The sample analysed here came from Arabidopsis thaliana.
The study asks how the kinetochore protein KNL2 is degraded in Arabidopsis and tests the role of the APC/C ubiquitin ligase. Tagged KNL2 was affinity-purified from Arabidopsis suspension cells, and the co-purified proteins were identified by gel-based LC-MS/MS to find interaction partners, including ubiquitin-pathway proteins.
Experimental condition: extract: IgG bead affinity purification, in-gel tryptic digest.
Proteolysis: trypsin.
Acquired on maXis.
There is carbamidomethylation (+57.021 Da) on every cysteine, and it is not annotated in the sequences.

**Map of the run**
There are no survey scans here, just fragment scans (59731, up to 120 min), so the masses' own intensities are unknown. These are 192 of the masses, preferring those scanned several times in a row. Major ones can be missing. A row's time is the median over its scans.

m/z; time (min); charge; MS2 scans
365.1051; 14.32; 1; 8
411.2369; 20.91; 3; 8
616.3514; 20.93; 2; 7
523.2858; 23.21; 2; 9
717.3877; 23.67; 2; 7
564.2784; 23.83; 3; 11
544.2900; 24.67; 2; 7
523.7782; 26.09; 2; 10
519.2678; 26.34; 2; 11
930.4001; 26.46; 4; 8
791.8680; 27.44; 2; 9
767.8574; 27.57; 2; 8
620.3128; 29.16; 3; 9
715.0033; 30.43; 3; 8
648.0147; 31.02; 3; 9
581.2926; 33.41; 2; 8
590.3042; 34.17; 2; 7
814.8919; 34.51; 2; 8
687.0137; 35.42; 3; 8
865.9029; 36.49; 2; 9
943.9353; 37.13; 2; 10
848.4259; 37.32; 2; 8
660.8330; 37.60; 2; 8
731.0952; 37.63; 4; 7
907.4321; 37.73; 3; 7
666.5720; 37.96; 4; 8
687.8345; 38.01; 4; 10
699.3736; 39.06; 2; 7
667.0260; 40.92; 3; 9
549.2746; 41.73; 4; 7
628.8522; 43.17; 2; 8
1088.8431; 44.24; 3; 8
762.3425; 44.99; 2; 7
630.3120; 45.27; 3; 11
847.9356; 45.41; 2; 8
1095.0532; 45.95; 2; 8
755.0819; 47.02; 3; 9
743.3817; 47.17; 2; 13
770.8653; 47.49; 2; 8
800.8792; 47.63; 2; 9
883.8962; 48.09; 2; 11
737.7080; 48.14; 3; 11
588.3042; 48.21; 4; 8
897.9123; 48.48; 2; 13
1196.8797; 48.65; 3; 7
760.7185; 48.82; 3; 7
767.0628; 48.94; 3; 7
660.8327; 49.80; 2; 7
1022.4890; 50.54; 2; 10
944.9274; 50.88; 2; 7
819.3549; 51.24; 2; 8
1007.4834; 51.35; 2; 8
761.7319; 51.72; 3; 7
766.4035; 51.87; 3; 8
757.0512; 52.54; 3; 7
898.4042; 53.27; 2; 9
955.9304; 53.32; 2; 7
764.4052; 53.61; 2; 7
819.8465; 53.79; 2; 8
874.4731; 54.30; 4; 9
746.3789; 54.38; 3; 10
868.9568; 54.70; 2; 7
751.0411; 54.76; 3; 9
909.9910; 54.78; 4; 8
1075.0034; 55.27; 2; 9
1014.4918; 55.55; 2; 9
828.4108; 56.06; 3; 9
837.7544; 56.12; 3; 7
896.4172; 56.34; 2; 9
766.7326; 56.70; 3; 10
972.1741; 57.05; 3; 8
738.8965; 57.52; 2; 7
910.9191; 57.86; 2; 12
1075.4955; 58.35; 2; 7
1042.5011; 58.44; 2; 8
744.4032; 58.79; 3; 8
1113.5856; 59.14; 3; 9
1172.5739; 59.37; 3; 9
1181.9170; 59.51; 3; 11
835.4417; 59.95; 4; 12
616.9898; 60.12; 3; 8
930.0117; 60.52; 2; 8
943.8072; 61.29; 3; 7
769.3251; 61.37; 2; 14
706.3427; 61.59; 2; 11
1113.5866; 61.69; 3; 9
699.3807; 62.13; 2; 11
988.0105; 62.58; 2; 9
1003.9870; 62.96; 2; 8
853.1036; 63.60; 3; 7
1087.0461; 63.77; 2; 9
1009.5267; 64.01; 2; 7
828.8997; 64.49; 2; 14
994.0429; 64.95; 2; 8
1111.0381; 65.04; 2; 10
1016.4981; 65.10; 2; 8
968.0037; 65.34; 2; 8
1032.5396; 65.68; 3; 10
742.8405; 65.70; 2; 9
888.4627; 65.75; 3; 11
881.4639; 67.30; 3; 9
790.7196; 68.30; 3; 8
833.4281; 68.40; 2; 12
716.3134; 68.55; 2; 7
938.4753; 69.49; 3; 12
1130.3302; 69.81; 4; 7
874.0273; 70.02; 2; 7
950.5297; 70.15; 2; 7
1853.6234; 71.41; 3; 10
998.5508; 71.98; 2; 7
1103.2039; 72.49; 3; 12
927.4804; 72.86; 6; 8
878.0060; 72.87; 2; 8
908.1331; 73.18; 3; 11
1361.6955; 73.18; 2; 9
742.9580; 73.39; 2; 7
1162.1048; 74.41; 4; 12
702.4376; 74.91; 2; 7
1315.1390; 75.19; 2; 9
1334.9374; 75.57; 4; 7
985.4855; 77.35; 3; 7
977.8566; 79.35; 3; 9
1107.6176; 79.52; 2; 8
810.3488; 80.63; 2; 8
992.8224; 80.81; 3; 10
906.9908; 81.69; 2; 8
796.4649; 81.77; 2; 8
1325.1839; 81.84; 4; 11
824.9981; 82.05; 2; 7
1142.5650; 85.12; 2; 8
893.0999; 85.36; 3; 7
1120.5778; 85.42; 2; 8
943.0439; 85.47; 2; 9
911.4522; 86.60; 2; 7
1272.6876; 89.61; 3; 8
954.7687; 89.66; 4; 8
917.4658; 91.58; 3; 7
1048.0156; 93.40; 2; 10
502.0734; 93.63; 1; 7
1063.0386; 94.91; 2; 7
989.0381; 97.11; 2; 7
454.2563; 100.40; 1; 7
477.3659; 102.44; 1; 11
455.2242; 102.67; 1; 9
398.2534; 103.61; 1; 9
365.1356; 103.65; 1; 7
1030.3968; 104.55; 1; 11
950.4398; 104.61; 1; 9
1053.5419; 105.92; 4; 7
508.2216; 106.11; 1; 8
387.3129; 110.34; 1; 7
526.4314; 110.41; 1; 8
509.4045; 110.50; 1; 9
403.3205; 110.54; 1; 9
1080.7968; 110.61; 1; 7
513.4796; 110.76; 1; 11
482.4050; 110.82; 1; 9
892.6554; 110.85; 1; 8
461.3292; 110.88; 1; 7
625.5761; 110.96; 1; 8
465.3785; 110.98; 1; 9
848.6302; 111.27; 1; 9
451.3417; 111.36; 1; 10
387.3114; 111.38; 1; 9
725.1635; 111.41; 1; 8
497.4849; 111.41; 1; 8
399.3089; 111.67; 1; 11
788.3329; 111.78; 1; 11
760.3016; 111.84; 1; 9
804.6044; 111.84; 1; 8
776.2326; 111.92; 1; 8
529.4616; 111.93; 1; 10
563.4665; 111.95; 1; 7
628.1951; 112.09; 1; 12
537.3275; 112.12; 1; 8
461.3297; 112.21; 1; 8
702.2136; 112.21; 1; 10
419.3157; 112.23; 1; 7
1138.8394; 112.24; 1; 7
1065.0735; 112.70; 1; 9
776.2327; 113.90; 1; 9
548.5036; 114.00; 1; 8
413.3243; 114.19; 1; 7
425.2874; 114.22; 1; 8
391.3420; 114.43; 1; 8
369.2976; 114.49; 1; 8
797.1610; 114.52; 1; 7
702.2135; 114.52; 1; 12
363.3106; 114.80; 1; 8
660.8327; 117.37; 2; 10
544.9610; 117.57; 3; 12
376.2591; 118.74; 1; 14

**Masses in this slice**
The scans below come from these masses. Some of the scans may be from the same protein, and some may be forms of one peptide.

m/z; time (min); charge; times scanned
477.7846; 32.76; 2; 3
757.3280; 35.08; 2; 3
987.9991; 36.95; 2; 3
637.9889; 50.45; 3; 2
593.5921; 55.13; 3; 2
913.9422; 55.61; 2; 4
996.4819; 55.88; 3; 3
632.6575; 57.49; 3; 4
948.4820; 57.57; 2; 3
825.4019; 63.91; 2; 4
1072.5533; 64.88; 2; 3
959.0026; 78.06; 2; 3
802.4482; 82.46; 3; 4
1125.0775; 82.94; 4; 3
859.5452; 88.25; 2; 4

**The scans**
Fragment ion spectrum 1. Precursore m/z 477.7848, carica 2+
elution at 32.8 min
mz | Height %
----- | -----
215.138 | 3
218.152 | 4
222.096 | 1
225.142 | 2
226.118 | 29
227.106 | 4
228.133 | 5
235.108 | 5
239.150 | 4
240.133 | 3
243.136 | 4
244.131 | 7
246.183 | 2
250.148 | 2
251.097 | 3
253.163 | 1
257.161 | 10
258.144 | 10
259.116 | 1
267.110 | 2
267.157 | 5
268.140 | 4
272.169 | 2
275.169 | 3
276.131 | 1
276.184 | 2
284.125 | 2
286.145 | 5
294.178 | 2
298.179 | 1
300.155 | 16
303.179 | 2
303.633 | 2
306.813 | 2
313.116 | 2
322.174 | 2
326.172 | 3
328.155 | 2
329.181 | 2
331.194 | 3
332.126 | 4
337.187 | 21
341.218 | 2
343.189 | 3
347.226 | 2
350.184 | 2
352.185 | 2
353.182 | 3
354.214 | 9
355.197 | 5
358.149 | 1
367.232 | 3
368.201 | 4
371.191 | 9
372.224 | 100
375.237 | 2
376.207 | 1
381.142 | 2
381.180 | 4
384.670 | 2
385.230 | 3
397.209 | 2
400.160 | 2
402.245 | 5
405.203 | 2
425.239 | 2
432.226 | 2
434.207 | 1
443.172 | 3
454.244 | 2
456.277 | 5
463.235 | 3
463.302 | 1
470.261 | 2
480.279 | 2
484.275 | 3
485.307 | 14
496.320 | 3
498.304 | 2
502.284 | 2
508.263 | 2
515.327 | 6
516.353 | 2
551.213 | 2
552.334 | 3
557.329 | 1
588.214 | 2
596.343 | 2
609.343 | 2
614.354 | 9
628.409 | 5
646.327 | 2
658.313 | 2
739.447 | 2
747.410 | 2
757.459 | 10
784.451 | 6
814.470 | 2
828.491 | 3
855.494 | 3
First choice: VAGIELPQK (firm)
From: Importin subunit beta-1 (KPNB1, Q9FJD4)
Interpreted peaks:
- b(3), 228.133
- y(2)-H2O, 257.161
- y(2)-NH3, 258.144
- y(2), 275.169
- int GIE, 300.155
- b(4), 341.218
- y(3)-H2O, 354.214
- y(3)-NH3, 355.197
- int AGIE, 371.191
- y(3), 372.224
- b(5), 470.261
- y(4), 485.307
- y(5)-H2O, 596.343
- y(5), 614.354
- y(7), 784.451
- y(8), 855.494

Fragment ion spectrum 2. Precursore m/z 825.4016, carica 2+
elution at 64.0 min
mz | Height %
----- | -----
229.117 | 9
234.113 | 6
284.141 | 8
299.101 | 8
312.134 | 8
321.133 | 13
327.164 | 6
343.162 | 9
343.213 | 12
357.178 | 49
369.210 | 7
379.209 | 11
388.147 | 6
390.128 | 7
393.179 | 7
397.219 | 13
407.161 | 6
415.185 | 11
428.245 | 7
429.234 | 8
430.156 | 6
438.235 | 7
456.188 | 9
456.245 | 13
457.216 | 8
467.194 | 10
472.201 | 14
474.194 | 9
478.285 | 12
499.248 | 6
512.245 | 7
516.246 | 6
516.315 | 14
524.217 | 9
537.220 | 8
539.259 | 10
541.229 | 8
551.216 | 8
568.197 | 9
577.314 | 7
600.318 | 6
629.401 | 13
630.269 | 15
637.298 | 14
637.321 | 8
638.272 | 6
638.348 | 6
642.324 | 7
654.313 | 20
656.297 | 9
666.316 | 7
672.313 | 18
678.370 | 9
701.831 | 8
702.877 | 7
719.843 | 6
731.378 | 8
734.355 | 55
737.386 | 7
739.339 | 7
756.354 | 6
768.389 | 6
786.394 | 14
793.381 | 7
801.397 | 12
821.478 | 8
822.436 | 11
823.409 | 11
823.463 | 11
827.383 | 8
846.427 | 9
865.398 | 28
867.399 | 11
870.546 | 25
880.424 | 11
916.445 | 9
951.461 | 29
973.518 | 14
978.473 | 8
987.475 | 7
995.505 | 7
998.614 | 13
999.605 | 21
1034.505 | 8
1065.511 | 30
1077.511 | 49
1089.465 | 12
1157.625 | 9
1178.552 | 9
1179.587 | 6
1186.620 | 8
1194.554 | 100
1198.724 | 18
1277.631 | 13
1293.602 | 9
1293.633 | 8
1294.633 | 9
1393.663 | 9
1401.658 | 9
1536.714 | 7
First choice: IDQVESLMPLMDMK (firm)
From: Spliceosome-associated protein 130 A (SAP130A, P0DKL4)
Interpreted peaks:
- b(2), 229.117
- int DQV, 343.162
- b(3), 357.178
- y(3), 393.179
- int VESL, 429.234
- b(4)-H2O, 438.235
- b(4), 456.245
- int DQVE, 472.201
- y(4), 524.217
- y(5), 637.298
- b(6)-H2O, 654.313
- b(6), 672.313
- y(6), 734.355
- b(7)-NH3, 768.389
- y(7), 865.398
- b(8), 916.445
- y(8), 978.473
- b(9)-H2O, 995.505
- y(9), 1065.511
- y(10), 1194.554
- y(11), 1293.633
- y(11) 13C, 1294.633
- y(13), 1536.714

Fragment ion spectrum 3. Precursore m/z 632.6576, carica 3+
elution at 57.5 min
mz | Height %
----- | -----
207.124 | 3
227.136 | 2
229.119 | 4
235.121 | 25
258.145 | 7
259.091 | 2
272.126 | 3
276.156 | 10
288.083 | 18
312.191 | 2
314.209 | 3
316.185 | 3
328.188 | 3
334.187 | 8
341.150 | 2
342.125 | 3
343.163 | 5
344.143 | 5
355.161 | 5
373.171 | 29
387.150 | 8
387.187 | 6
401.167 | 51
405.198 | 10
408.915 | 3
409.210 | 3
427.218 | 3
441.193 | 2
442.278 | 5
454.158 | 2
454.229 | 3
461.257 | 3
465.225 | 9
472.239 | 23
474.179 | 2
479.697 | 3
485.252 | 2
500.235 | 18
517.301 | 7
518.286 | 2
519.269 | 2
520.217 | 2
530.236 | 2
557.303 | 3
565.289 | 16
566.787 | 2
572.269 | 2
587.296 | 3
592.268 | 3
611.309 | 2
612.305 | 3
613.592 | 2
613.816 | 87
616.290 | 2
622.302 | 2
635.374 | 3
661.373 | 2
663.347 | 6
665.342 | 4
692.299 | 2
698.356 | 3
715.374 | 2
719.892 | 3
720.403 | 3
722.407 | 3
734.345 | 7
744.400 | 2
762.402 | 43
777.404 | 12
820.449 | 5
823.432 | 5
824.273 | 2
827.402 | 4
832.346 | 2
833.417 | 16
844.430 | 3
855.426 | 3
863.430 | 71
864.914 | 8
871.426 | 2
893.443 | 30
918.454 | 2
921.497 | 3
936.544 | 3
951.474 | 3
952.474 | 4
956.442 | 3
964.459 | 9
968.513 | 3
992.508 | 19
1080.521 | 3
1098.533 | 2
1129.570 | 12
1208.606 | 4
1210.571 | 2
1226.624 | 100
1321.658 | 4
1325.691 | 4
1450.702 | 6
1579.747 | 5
First choice: AVGDDIVPHVMPFIEEK (firm)
From: Importin subunit beta-1 (KPNB1, Q9FJD4)
Interpreted peaks:
- int PH-CO, 207.124
- int DI, 229.119
- int PH, 235.121
- y(2)-H2O, 258.145
- int EE, 259.091
- int VGD, 272.126
- y(2), 276.156
- int GDD, 288.083
- int DIV, 328.188
- int VPH, 334.187
- b(4), 343.163
- int DDI, 344.143
- int VGDD, 387.150
- y(3)-H2O, 387.187
- int GDDI, 401.167
- y(3), 405.198
- int PHVM, 465.225
- y(4), 518.286
- y(9)++, 565.289
- y(10)++, 613.816
- y(11)++, 663.347
- y(12)++, 719.892
- y(6)-H2O, 744.400
- y(6), 762.402
- y(13)++, 777.404
- y(15)++, 863.430
- y(7), 893.443
- y(8), 992.508
- y(9), 1129.570
- y(10)-H2O, 1208.606
- y(10), 1226.624
- y(11), 1325.691

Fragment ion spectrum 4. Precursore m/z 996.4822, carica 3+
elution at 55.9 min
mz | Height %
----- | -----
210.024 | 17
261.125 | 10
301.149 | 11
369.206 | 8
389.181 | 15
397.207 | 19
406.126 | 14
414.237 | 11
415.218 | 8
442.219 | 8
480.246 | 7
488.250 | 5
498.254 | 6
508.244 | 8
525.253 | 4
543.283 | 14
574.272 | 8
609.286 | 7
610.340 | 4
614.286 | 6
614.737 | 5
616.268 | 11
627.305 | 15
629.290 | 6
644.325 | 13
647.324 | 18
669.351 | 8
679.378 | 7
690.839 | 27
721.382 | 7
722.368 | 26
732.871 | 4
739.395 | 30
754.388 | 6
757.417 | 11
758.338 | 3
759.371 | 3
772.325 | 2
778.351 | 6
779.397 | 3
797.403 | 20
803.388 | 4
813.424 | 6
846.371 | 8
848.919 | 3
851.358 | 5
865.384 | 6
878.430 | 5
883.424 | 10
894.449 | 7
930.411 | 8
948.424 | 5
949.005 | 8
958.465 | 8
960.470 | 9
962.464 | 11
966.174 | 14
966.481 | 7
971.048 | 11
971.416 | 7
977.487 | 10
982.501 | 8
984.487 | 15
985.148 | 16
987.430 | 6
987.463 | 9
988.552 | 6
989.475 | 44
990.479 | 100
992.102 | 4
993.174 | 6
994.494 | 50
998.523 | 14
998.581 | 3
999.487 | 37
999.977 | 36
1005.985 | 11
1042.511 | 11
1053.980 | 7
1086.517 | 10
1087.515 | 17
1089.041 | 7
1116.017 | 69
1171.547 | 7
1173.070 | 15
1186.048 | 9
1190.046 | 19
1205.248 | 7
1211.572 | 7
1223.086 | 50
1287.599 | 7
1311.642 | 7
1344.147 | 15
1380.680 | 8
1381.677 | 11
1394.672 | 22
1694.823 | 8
First choice: QATLETLGYLCEEVSPDVVEQEHVNK (firm)
From: Importin subunit beta-1 (KPNB1, Q9FJD4)
Interpreted peaks:
- b(3), 301.149
- b(4)-NH3, 397.207
- b(4), 414.237
- int ATLE, 415.218
- y(7)++, 442.219
- b(5), 543.283
- b(6)-NH3, 627.305
- b(6), 644.325
- y(11)++, 647.324
- y(12)++, 690.839
- b(7)-H2O, 739.395
- y(6), 754.388
- b(7), 757.417
- b(8)-NH3, 797.403
- y(7), 883.424
- b(9)-NH3, 960.470
- b(9), 977.487
- y(8), 982.501
- precursor-H2O+++, 990.479
- y(17)++, 1005.985
- y(18)++, 1087.515
- y(19)++, 1116.017
- y(21)++, 1223.086
- y(22)++, 1287.599
- y(23)++, 1344.147
- y(12), 1380.680
- y(12) 13C, 1381.677
- y(24)++, 1394.672
- b(15), 1694.823

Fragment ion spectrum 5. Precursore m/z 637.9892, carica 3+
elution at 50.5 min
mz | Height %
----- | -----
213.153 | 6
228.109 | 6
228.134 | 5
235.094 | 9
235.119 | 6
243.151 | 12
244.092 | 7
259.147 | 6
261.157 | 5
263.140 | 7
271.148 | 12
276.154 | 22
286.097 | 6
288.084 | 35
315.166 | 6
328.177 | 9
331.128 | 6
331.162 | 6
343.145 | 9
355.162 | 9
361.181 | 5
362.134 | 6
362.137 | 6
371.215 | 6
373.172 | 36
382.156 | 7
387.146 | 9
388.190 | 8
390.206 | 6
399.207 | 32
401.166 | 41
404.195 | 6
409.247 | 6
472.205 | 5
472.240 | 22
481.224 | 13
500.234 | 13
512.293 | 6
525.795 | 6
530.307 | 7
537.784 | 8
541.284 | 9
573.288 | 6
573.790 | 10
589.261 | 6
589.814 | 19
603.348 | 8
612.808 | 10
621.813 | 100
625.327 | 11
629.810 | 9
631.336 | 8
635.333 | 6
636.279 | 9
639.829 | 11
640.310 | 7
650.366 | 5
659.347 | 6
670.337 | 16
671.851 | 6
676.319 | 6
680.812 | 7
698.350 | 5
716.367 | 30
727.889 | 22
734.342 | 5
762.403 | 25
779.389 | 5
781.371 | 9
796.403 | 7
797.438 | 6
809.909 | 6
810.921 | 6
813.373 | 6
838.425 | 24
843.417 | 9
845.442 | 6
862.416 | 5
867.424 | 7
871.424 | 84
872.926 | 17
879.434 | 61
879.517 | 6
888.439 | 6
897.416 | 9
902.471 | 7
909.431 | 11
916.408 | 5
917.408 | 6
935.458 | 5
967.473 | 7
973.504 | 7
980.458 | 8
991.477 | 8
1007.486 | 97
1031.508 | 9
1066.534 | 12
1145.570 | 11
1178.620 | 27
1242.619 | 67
Against scan 3, this peptide measures about 15.99 Da heavier. Shared peaks include that scan's y(2) and y(6). Shifted by that mass, divided by the ion's charge: that scan's y(7) to 909.431, y(9) to 1145.570, y(9)++ to 573.288, y(10) to 1242.619, y(10)++ to 621.813.
First choice: AVGDDIVPHVM(+15.99)PFIEEK (firm)
From: Importin subunit beta-1 (KPNB1, Q9FJD4)
Interpreted peaks:
- b(3), 228.134
- y(2), 276.154
- int GDD, 288.084
- int GDDI, 401.166
- int PHVM(+15.99), 481.224
- y(9)-CH4SO++, 541.284
- y(9)++, 573.288
- y(10)-CH4SO++, 589.814
- y(10)-H2O++, 612.808
- y(10)++, 621.813
- b(7), 670.337
- y(12)++, 727.889
- y(6), 762.403
- b(15)-H2O++, 809.909
- y(7)-CH4SO, 845.442
- y(15)-H2O++, 862.416
- y(15)++, 871.424
- y(7), 909.431
- y(8)-NH3, 991.477
- y(9), 1145.570
- y(10)-CH4SO, 1178.620
- y(10), 1242.619

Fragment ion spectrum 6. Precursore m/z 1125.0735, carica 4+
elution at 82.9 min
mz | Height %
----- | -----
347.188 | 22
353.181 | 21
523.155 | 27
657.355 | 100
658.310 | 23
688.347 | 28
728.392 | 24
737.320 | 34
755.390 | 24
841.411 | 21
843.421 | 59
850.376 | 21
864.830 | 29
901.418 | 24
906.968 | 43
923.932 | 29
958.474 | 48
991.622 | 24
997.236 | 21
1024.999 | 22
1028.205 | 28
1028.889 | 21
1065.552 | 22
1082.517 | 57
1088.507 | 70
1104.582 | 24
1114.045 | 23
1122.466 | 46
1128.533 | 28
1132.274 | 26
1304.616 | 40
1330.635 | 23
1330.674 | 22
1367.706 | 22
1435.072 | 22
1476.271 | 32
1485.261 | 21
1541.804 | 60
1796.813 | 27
First choice: IFEFLHGSTIETPIINQANCQQIITVLIQSMNDAPNVAEK (tentative)
From: Importin subunit beta-1 (KPNB1, Q9FJD4), if the peptide is right
Interpreted peaks:
- y(3), 347.188
- y(6), 657.355
- b(12)++, 688.347
- y(7), 728.392
- y(8), 843.421
- b(16)++, 906.968
- y(10), 1088.507
- b(26)-NH3++, 1476.271

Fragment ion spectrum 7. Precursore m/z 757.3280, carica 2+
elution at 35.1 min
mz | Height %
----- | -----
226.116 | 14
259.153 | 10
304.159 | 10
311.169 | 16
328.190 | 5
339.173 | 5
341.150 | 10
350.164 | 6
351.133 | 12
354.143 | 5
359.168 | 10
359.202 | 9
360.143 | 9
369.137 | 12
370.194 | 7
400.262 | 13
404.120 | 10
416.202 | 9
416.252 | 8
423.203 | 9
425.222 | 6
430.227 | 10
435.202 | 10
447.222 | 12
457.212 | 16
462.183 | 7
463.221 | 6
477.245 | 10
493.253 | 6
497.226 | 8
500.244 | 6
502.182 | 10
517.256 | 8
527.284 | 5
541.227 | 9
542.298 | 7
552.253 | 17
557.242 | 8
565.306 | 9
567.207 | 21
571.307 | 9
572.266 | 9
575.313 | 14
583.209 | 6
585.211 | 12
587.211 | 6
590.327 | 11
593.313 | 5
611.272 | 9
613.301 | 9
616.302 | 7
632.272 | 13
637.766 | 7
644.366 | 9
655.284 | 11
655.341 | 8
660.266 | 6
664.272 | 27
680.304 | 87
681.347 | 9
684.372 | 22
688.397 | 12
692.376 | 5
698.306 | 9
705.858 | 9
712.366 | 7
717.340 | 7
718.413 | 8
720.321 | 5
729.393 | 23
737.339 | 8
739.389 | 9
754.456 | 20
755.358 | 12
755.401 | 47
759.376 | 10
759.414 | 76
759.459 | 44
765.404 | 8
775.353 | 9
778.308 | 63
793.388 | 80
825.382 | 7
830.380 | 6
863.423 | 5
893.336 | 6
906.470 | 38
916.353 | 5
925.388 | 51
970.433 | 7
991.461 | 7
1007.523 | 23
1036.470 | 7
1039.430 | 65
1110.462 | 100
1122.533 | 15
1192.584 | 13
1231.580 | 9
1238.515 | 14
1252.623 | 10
First choice: GFAQANFNNDMER (firm)
From: Importin subunit beta-1 (KPNB1, Q9FJD4)
Interpreted peaks:
- y(2), 304.159
- y(3), 435.202
- b(5)-H2O, 457.212
- y(11)++, 655.284
- y(5), 664.272
- y(6), 778.308
- y(7), 925.388
- y(8), 1039.430
- y(9), 1110.462
- y(10), 1238.515

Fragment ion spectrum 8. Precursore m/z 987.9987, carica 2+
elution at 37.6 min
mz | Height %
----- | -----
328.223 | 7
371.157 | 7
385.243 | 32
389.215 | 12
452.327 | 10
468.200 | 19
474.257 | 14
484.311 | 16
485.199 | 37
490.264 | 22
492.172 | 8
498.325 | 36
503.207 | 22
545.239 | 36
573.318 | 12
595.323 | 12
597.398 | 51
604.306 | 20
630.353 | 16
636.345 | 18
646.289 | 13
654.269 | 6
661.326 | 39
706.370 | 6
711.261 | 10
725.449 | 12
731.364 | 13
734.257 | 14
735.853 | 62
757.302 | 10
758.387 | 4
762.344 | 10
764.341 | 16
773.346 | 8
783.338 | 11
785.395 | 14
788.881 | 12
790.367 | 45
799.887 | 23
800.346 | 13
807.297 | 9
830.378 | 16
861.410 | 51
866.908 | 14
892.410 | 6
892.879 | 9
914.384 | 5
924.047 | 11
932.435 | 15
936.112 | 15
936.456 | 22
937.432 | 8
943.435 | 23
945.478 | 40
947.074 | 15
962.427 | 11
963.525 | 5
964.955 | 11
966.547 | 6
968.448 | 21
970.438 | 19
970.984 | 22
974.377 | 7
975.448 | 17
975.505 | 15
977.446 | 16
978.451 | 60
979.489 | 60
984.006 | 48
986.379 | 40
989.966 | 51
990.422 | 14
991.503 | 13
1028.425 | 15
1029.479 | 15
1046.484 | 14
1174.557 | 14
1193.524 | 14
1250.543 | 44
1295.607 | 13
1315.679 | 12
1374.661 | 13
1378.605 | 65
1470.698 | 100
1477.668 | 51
First choice: ILTAVVQGM(+15.99)NAAEGNTDVR (firm)
From: Importin subunit beta-1 (KPNB1, Q9FJD4)
Interpreted peaks:
- b(3), 328.223
- int LTAV, 385.243
- y(3), 389.215
- y(4), 490.264
- b(5), 498.325
- b(6), 597.398
- y(5), 604.306
- y(6), 661.326
- b(7), 725.449
- y(7)-NH3, 773.346
- y(15)++, 788.881
- y(7), 790.367
- y(8), 861.410
- y(9), 932.435
- precursor-NH3++, 979.489
- y(10), 1046.484
- y(11), 1193.524
- y(12), 1250.543
- y(13), 1378.605
- y(14), 1477.668
Probable co-eluting peptide: ESASQPAENNPAM(+15.99)DLINR (2+, m/z 986.96): b(5) 503.207, y(5) 630.353, b(8) 800.346, b(9) 914.384, y(8) 945.478, b(10) 1028.425, y(13) 1470.698

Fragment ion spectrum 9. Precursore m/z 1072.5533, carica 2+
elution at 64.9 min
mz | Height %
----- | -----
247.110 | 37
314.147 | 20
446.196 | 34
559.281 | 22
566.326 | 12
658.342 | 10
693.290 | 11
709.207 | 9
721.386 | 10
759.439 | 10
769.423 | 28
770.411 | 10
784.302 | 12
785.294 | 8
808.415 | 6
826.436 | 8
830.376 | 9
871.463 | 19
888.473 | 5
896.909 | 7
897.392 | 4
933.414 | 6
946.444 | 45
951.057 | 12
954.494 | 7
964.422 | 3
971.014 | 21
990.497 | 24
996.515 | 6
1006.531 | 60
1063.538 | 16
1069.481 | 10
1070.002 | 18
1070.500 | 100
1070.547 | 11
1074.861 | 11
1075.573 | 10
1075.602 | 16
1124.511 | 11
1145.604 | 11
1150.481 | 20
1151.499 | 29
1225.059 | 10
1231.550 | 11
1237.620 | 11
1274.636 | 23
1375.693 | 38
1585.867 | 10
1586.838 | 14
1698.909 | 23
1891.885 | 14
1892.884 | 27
First choice: IFEFLHGSTIETPIINQAN (good)
From: Importin subunit beta-1 (KPNB1, Q9FJD4)
Interpreted peaks:
- y(3)-H2O, 314.147
- y(4), 446.196
- y(5), 559.281
- y(7), 769.423
- b(7)-H2O, 826.436
- b(17)++, 971.014
- b(18)++, 1006.531
- precursor-H2O++, 1063.538
- b(10), 1145.604
- b(11), 1274.636
- b(12), 1375.693
- b(15), 1698.909

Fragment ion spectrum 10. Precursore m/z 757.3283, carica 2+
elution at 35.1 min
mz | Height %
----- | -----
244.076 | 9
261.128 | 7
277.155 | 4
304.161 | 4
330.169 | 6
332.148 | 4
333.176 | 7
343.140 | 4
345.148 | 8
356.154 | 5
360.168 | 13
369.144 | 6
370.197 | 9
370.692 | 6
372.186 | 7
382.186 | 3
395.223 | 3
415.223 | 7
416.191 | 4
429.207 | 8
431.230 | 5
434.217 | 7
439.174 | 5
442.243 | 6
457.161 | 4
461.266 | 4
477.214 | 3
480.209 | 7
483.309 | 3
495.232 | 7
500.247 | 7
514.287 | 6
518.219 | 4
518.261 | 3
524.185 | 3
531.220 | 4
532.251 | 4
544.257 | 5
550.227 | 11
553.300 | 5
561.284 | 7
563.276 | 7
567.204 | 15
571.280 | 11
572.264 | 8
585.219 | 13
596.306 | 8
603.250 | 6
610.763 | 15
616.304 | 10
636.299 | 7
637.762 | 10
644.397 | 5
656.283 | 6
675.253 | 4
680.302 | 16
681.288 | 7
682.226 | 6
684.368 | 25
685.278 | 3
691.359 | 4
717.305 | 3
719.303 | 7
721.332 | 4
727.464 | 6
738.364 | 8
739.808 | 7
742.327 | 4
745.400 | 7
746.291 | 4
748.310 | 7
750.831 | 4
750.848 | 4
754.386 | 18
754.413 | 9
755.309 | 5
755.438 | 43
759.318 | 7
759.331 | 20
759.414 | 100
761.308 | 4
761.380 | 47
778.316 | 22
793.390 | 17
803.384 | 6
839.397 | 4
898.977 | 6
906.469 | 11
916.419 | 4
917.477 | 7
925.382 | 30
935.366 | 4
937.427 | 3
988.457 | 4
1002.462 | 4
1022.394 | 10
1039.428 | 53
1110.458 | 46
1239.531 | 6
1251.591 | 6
Same precursor as scan 7 and at about the same time. The peaks in common include that scan's y(2), y(6), y(7), y(8) and y(9).
First choice: GFAQANFNNDMER (firm)
From: Importin subunit beta-1 (KPNB1, Q9FJD4)
Interpreted peaks:
- y(2), 304.161
- y(4), 550.227
- y(10)-H2O++, 610.763
- b(7)-NH3, 719.303
- precursor-H2O++, 748.310
- y(6), 778.316
- y(7), 925.382
- y(8)-NH3, 1022.394
- y(8), 1039.428
- y(9), 1110.458

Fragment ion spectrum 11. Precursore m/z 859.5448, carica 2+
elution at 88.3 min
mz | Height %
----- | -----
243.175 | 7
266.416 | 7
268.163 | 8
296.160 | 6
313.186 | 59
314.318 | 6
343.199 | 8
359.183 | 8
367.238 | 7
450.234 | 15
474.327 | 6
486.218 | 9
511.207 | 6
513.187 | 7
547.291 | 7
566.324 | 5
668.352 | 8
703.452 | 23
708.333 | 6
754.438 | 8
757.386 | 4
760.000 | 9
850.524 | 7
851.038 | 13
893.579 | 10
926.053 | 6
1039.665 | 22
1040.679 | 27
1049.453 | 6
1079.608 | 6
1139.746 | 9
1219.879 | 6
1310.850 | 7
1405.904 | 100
First choice: QALPGLVPLLLETLLK (good)
From: Importin subunit beta-1 (KPNB1, Q9FJD4)
Interpreted peaks:
- y(2)-NH3, 243.175
- int LPG, 268.163
- b(3)-NH3, 296.160
- b(3), 313.186
- b(5)-NH3, 450.234
- y(4), 474.327
- y(13)++, 703.452
- y(14)++, 760.000
- precursor-H2O++, 850.524
- precursor-NH3++, 851.038
- y(9), 1039.665
- y(13), 1405.904

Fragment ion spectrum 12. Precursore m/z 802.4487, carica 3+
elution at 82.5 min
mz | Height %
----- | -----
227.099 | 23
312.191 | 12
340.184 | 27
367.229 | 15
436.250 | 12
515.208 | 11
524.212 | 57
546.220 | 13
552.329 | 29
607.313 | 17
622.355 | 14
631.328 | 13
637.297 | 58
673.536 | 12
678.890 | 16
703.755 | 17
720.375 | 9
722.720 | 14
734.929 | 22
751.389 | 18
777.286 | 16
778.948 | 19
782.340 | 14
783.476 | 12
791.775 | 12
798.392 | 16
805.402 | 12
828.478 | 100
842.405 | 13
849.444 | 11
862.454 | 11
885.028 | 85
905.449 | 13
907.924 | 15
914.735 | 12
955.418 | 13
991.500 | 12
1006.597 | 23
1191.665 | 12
First choice: (-17.03)-QWPELIVSLLSNIHQLPAHVK (good)
From: Importin subunit beta-1 (KPNB1, Q9FJD4)
Interpreted peaks:
- int PEL, 340.184
- b(4), 524.212
- y(11)++, 622.355
- b(5), 637.297
- y(12)++, 678.890
- y(14)++, 778.948
- y(15)++, 828.478
- b(7), 849.444
- b(15)-H2O++, 862.454
- y(16)++, 885.028

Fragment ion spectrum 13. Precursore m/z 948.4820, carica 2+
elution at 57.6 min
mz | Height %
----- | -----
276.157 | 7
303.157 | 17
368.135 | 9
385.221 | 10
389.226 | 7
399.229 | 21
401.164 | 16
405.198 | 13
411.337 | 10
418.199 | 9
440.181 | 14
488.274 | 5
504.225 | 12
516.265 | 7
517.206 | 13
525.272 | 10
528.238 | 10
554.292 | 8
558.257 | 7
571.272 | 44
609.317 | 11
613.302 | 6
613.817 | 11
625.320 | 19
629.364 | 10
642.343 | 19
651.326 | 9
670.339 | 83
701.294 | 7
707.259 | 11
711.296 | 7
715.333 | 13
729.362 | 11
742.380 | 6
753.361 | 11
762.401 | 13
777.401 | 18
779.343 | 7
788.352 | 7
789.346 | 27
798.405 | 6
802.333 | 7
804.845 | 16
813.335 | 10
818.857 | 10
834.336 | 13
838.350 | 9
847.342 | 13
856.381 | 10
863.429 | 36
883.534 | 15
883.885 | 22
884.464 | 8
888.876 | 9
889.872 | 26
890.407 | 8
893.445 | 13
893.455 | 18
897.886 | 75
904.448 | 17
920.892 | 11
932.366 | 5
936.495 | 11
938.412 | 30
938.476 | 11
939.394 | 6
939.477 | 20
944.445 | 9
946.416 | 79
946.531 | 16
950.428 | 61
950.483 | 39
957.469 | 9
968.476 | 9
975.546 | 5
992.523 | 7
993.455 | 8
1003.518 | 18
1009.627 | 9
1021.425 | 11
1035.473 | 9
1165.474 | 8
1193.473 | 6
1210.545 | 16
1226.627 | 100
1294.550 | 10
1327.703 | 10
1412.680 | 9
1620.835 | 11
The same neutral mass as scan 3, in a different charge state and at about the same time. Shared peaks include that scan's y(3), y(6), y(7), y(8), y(10), y(10)++, y(13)++ and y(15)++.
First choice: AVGDDIVPHVMPFIEEK (firm)
From: Importin subunit beta-1 (KPNB1, Q9FJD4)
Interpreted peaks:
- y(2), 276.157
- int GDDI, 401.164
- y(3), 405.198
- b(5)-H2O, 440.181
- b(6), 571.272
- y(10)++, 613.817
- a(7), 642.343
- b(7), 670.339
- y(6), 762.401
- y(13)++, 777.401
- y(15)++, 863.429
- y(7), 893.445
- b(9), 904.448
- precursor-H2O++, 939.477
- y(8), 992.523
- b(10), 1003.518
- y(10), 1226.627
- b(15), 1620.835

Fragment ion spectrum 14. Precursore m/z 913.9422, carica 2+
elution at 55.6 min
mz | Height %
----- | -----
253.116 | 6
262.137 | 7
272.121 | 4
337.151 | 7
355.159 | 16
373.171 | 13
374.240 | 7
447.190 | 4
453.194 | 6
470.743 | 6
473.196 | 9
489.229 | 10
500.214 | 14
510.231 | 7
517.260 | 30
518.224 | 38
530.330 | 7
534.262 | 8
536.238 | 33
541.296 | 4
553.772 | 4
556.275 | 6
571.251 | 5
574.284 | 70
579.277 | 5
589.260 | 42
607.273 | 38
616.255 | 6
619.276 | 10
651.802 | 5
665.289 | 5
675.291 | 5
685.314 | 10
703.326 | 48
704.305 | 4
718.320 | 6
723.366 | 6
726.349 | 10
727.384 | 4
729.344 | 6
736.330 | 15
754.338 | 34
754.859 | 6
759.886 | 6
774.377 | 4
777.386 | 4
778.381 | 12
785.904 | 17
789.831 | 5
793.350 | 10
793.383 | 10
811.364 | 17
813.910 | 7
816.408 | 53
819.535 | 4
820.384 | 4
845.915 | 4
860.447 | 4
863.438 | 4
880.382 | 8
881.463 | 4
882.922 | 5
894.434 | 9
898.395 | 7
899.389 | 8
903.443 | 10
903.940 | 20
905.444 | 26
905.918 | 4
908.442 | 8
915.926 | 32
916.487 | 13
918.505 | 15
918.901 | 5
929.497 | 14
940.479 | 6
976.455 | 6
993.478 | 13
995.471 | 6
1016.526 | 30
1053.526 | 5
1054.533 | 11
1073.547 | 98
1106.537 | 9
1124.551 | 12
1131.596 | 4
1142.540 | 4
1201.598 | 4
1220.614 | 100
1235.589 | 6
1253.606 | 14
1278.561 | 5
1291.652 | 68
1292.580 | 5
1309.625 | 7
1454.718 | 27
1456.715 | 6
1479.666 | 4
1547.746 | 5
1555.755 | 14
First choice: EAATYAFGSILEGPSADK (firm)
From: Importin subunit beta-1 (KPNB1, Q9FJD4)
Interpreted peaks:
- y(2), 262.137
- b(3), 272.121
- b(4)-H2O, 355.159
- b(4), 373.171
- y(5), 517.260
- b(5)-H2O, 518.224
- b(5), 536.238
- y(6)-H2O, 556.275
- y(6), 574.284
- a(6), 579.277
- b(6)-H2O, 589.260
- b(6), 607.273
- y(7)-H2O, 685.314
- y(7), 703.326
- a(7), 726.349
- b(7)-H2O, 736.330
- b(7), 754.338
- y(15)++, 778.381
- b(8)-H2O, 793.350
- b(8), 811.364
- y(16)++, 813.910
- y(8), 816.408
- b(9)-H2O, 880.382
- b(9), 898.395
- y(9), 929.497
- b(10)-H2O, 993.478
- y(10), 1016.526
- y(11), 1073.547
- b(11), 1124.551
- y(12), 1220.614
- b(12)-H2O, 1235.589
- b(12), 1253.606
- y(13), 1291.652
- y(14), 1454.718
- b(16)-H2O, 1547.746
- y(15), 1555.755

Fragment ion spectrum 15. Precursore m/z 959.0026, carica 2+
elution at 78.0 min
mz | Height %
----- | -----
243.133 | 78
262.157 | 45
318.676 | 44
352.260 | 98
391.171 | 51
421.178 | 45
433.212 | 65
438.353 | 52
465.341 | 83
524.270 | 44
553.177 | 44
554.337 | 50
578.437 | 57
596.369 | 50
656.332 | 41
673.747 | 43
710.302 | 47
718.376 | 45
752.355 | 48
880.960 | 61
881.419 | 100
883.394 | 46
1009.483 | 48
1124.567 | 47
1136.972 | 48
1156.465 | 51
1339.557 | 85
First choice: (+26.02)-LLVIIESDQGAFTAEER (tentative)
From: Spliceosome-associated protein 130 A (SAP130A, P0DKL4), if the peptide is right
Interpreted peaks:
- b(3), 352.260
- y(3), 433.212
- b(4), 465.341
- b(5), 578.437
- y(6), 752.355
- y(12), 1339.557

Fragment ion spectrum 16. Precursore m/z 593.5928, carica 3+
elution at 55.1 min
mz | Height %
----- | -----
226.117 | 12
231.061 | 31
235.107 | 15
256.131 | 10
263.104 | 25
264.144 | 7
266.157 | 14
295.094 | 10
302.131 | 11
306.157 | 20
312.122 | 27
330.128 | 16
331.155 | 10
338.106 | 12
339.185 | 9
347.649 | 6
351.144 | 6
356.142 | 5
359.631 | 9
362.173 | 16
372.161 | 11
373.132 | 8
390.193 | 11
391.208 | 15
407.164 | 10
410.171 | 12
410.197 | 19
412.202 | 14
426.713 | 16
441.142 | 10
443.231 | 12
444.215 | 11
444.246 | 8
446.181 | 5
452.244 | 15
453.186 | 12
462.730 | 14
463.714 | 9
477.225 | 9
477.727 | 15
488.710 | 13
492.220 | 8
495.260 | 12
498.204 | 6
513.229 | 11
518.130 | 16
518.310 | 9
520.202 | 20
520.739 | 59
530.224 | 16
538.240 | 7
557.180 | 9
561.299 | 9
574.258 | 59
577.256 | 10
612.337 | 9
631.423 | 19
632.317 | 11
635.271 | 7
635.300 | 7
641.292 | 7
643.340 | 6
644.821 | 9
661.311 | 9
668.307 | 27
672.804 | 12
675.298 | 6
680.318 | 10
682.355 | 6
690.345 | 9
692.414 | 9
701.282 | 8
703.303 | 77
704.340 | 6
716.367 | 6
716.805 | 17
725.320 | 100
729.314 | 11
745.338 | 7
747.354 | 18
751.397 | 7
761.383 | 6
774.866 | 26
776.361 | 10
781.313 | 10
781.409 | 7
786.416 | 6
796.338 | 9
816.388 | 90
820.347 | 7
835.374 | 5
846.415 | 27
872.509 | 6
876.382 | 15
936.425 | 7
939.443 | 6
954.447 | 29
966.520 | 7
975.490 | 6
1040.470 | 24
First choice: DDVDFFSHLEMHMR (firm)
From: Spliceosome-associated protein 130 A (SAP130A, P0DKL4)
Interpreted peaks:
- b(2), 231.061
- a(3), 302.131
- y(2), 306.157
- b(3)-H2O, 312.122
- b(3), 330.128
- int VDF, 362.173
- int DFF, 410.171
- y(7)++, 477.225
- y(8)++, 520.739
- y(4), 574.258
- y(5), 703.303
- y(11)-NH3++, 716.805
- y(11)++, 725.320
- y(12)++, 774.866
- y(6), 816.388
- y(7)-NH3, 936.425
- y(8), 1040.470

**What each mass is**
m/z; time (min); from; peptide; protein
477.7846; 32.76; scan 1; VAGIELPQK; KPNB1
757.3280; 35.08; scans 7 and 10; GFAQANFNNDMER; KPNB1
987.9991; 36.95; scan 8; ILTAVVQGM(+15.99)NAAEGNTDVR; KPNB1
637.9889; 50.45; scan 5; AVGDDIVPHVM(+15.99)PFIEEK; KPNB1
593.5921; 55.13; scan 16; DDVDFFSHLEMHMR; SAP130A
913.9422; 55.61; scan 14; EAATYAFGSILEGPSADK; KPNB1
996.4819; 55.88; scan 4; QATLETLGYLCEEVSPDVVEQEHVNK; KPNB1
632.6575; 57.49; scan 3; AVGDDIVPHVMPFIEEK; KPNB1
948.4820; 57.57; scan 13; AVGDDIVPHVMPFIEEK; KPNB1
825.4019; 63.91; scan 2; IDQVESLMPLMDMK; SAP130A
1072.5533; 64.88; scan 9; IFEFLHGSTIETPIINQAN; KPNB1
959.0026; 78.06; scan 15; (+26.02)-LLVIIESDQGAFTAEER (only a guess); SAP130A, if the peptide is right
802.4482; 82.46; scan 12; (-17.03)-QWPELIVSLLSNIHQLPAHVK; KPNB1
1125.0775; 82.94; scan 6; IFEFLHGSTIETPIINQANCQQIITVLIQSMNDAPNVAEK (uncertain); KPNB1, if the peptide is right
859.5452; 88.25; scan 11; QALPGLVPLLLETLLK; KPNB1

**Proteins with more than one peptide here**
- Scans 1, 3, 4, 5, 7, 8, 9, 10, 11, 12, 13 and 14: 9 peptides of Importin subunit beta-1 (KPNB1, Q9FJD4). These scans cover residues 119-193, 205-217, 316-331, 359-375, 385-402 and 437-455 of its 870 residues. Scan 6 may belong here too.
- Scans 2 and 16: 2 peptides of Spliceosome-associated protein 130 A (SAP130A, P0DKL4). These scans cover residues 396-409 and 1134-1147 of its 1214 residues. Scan 15 may belong here too.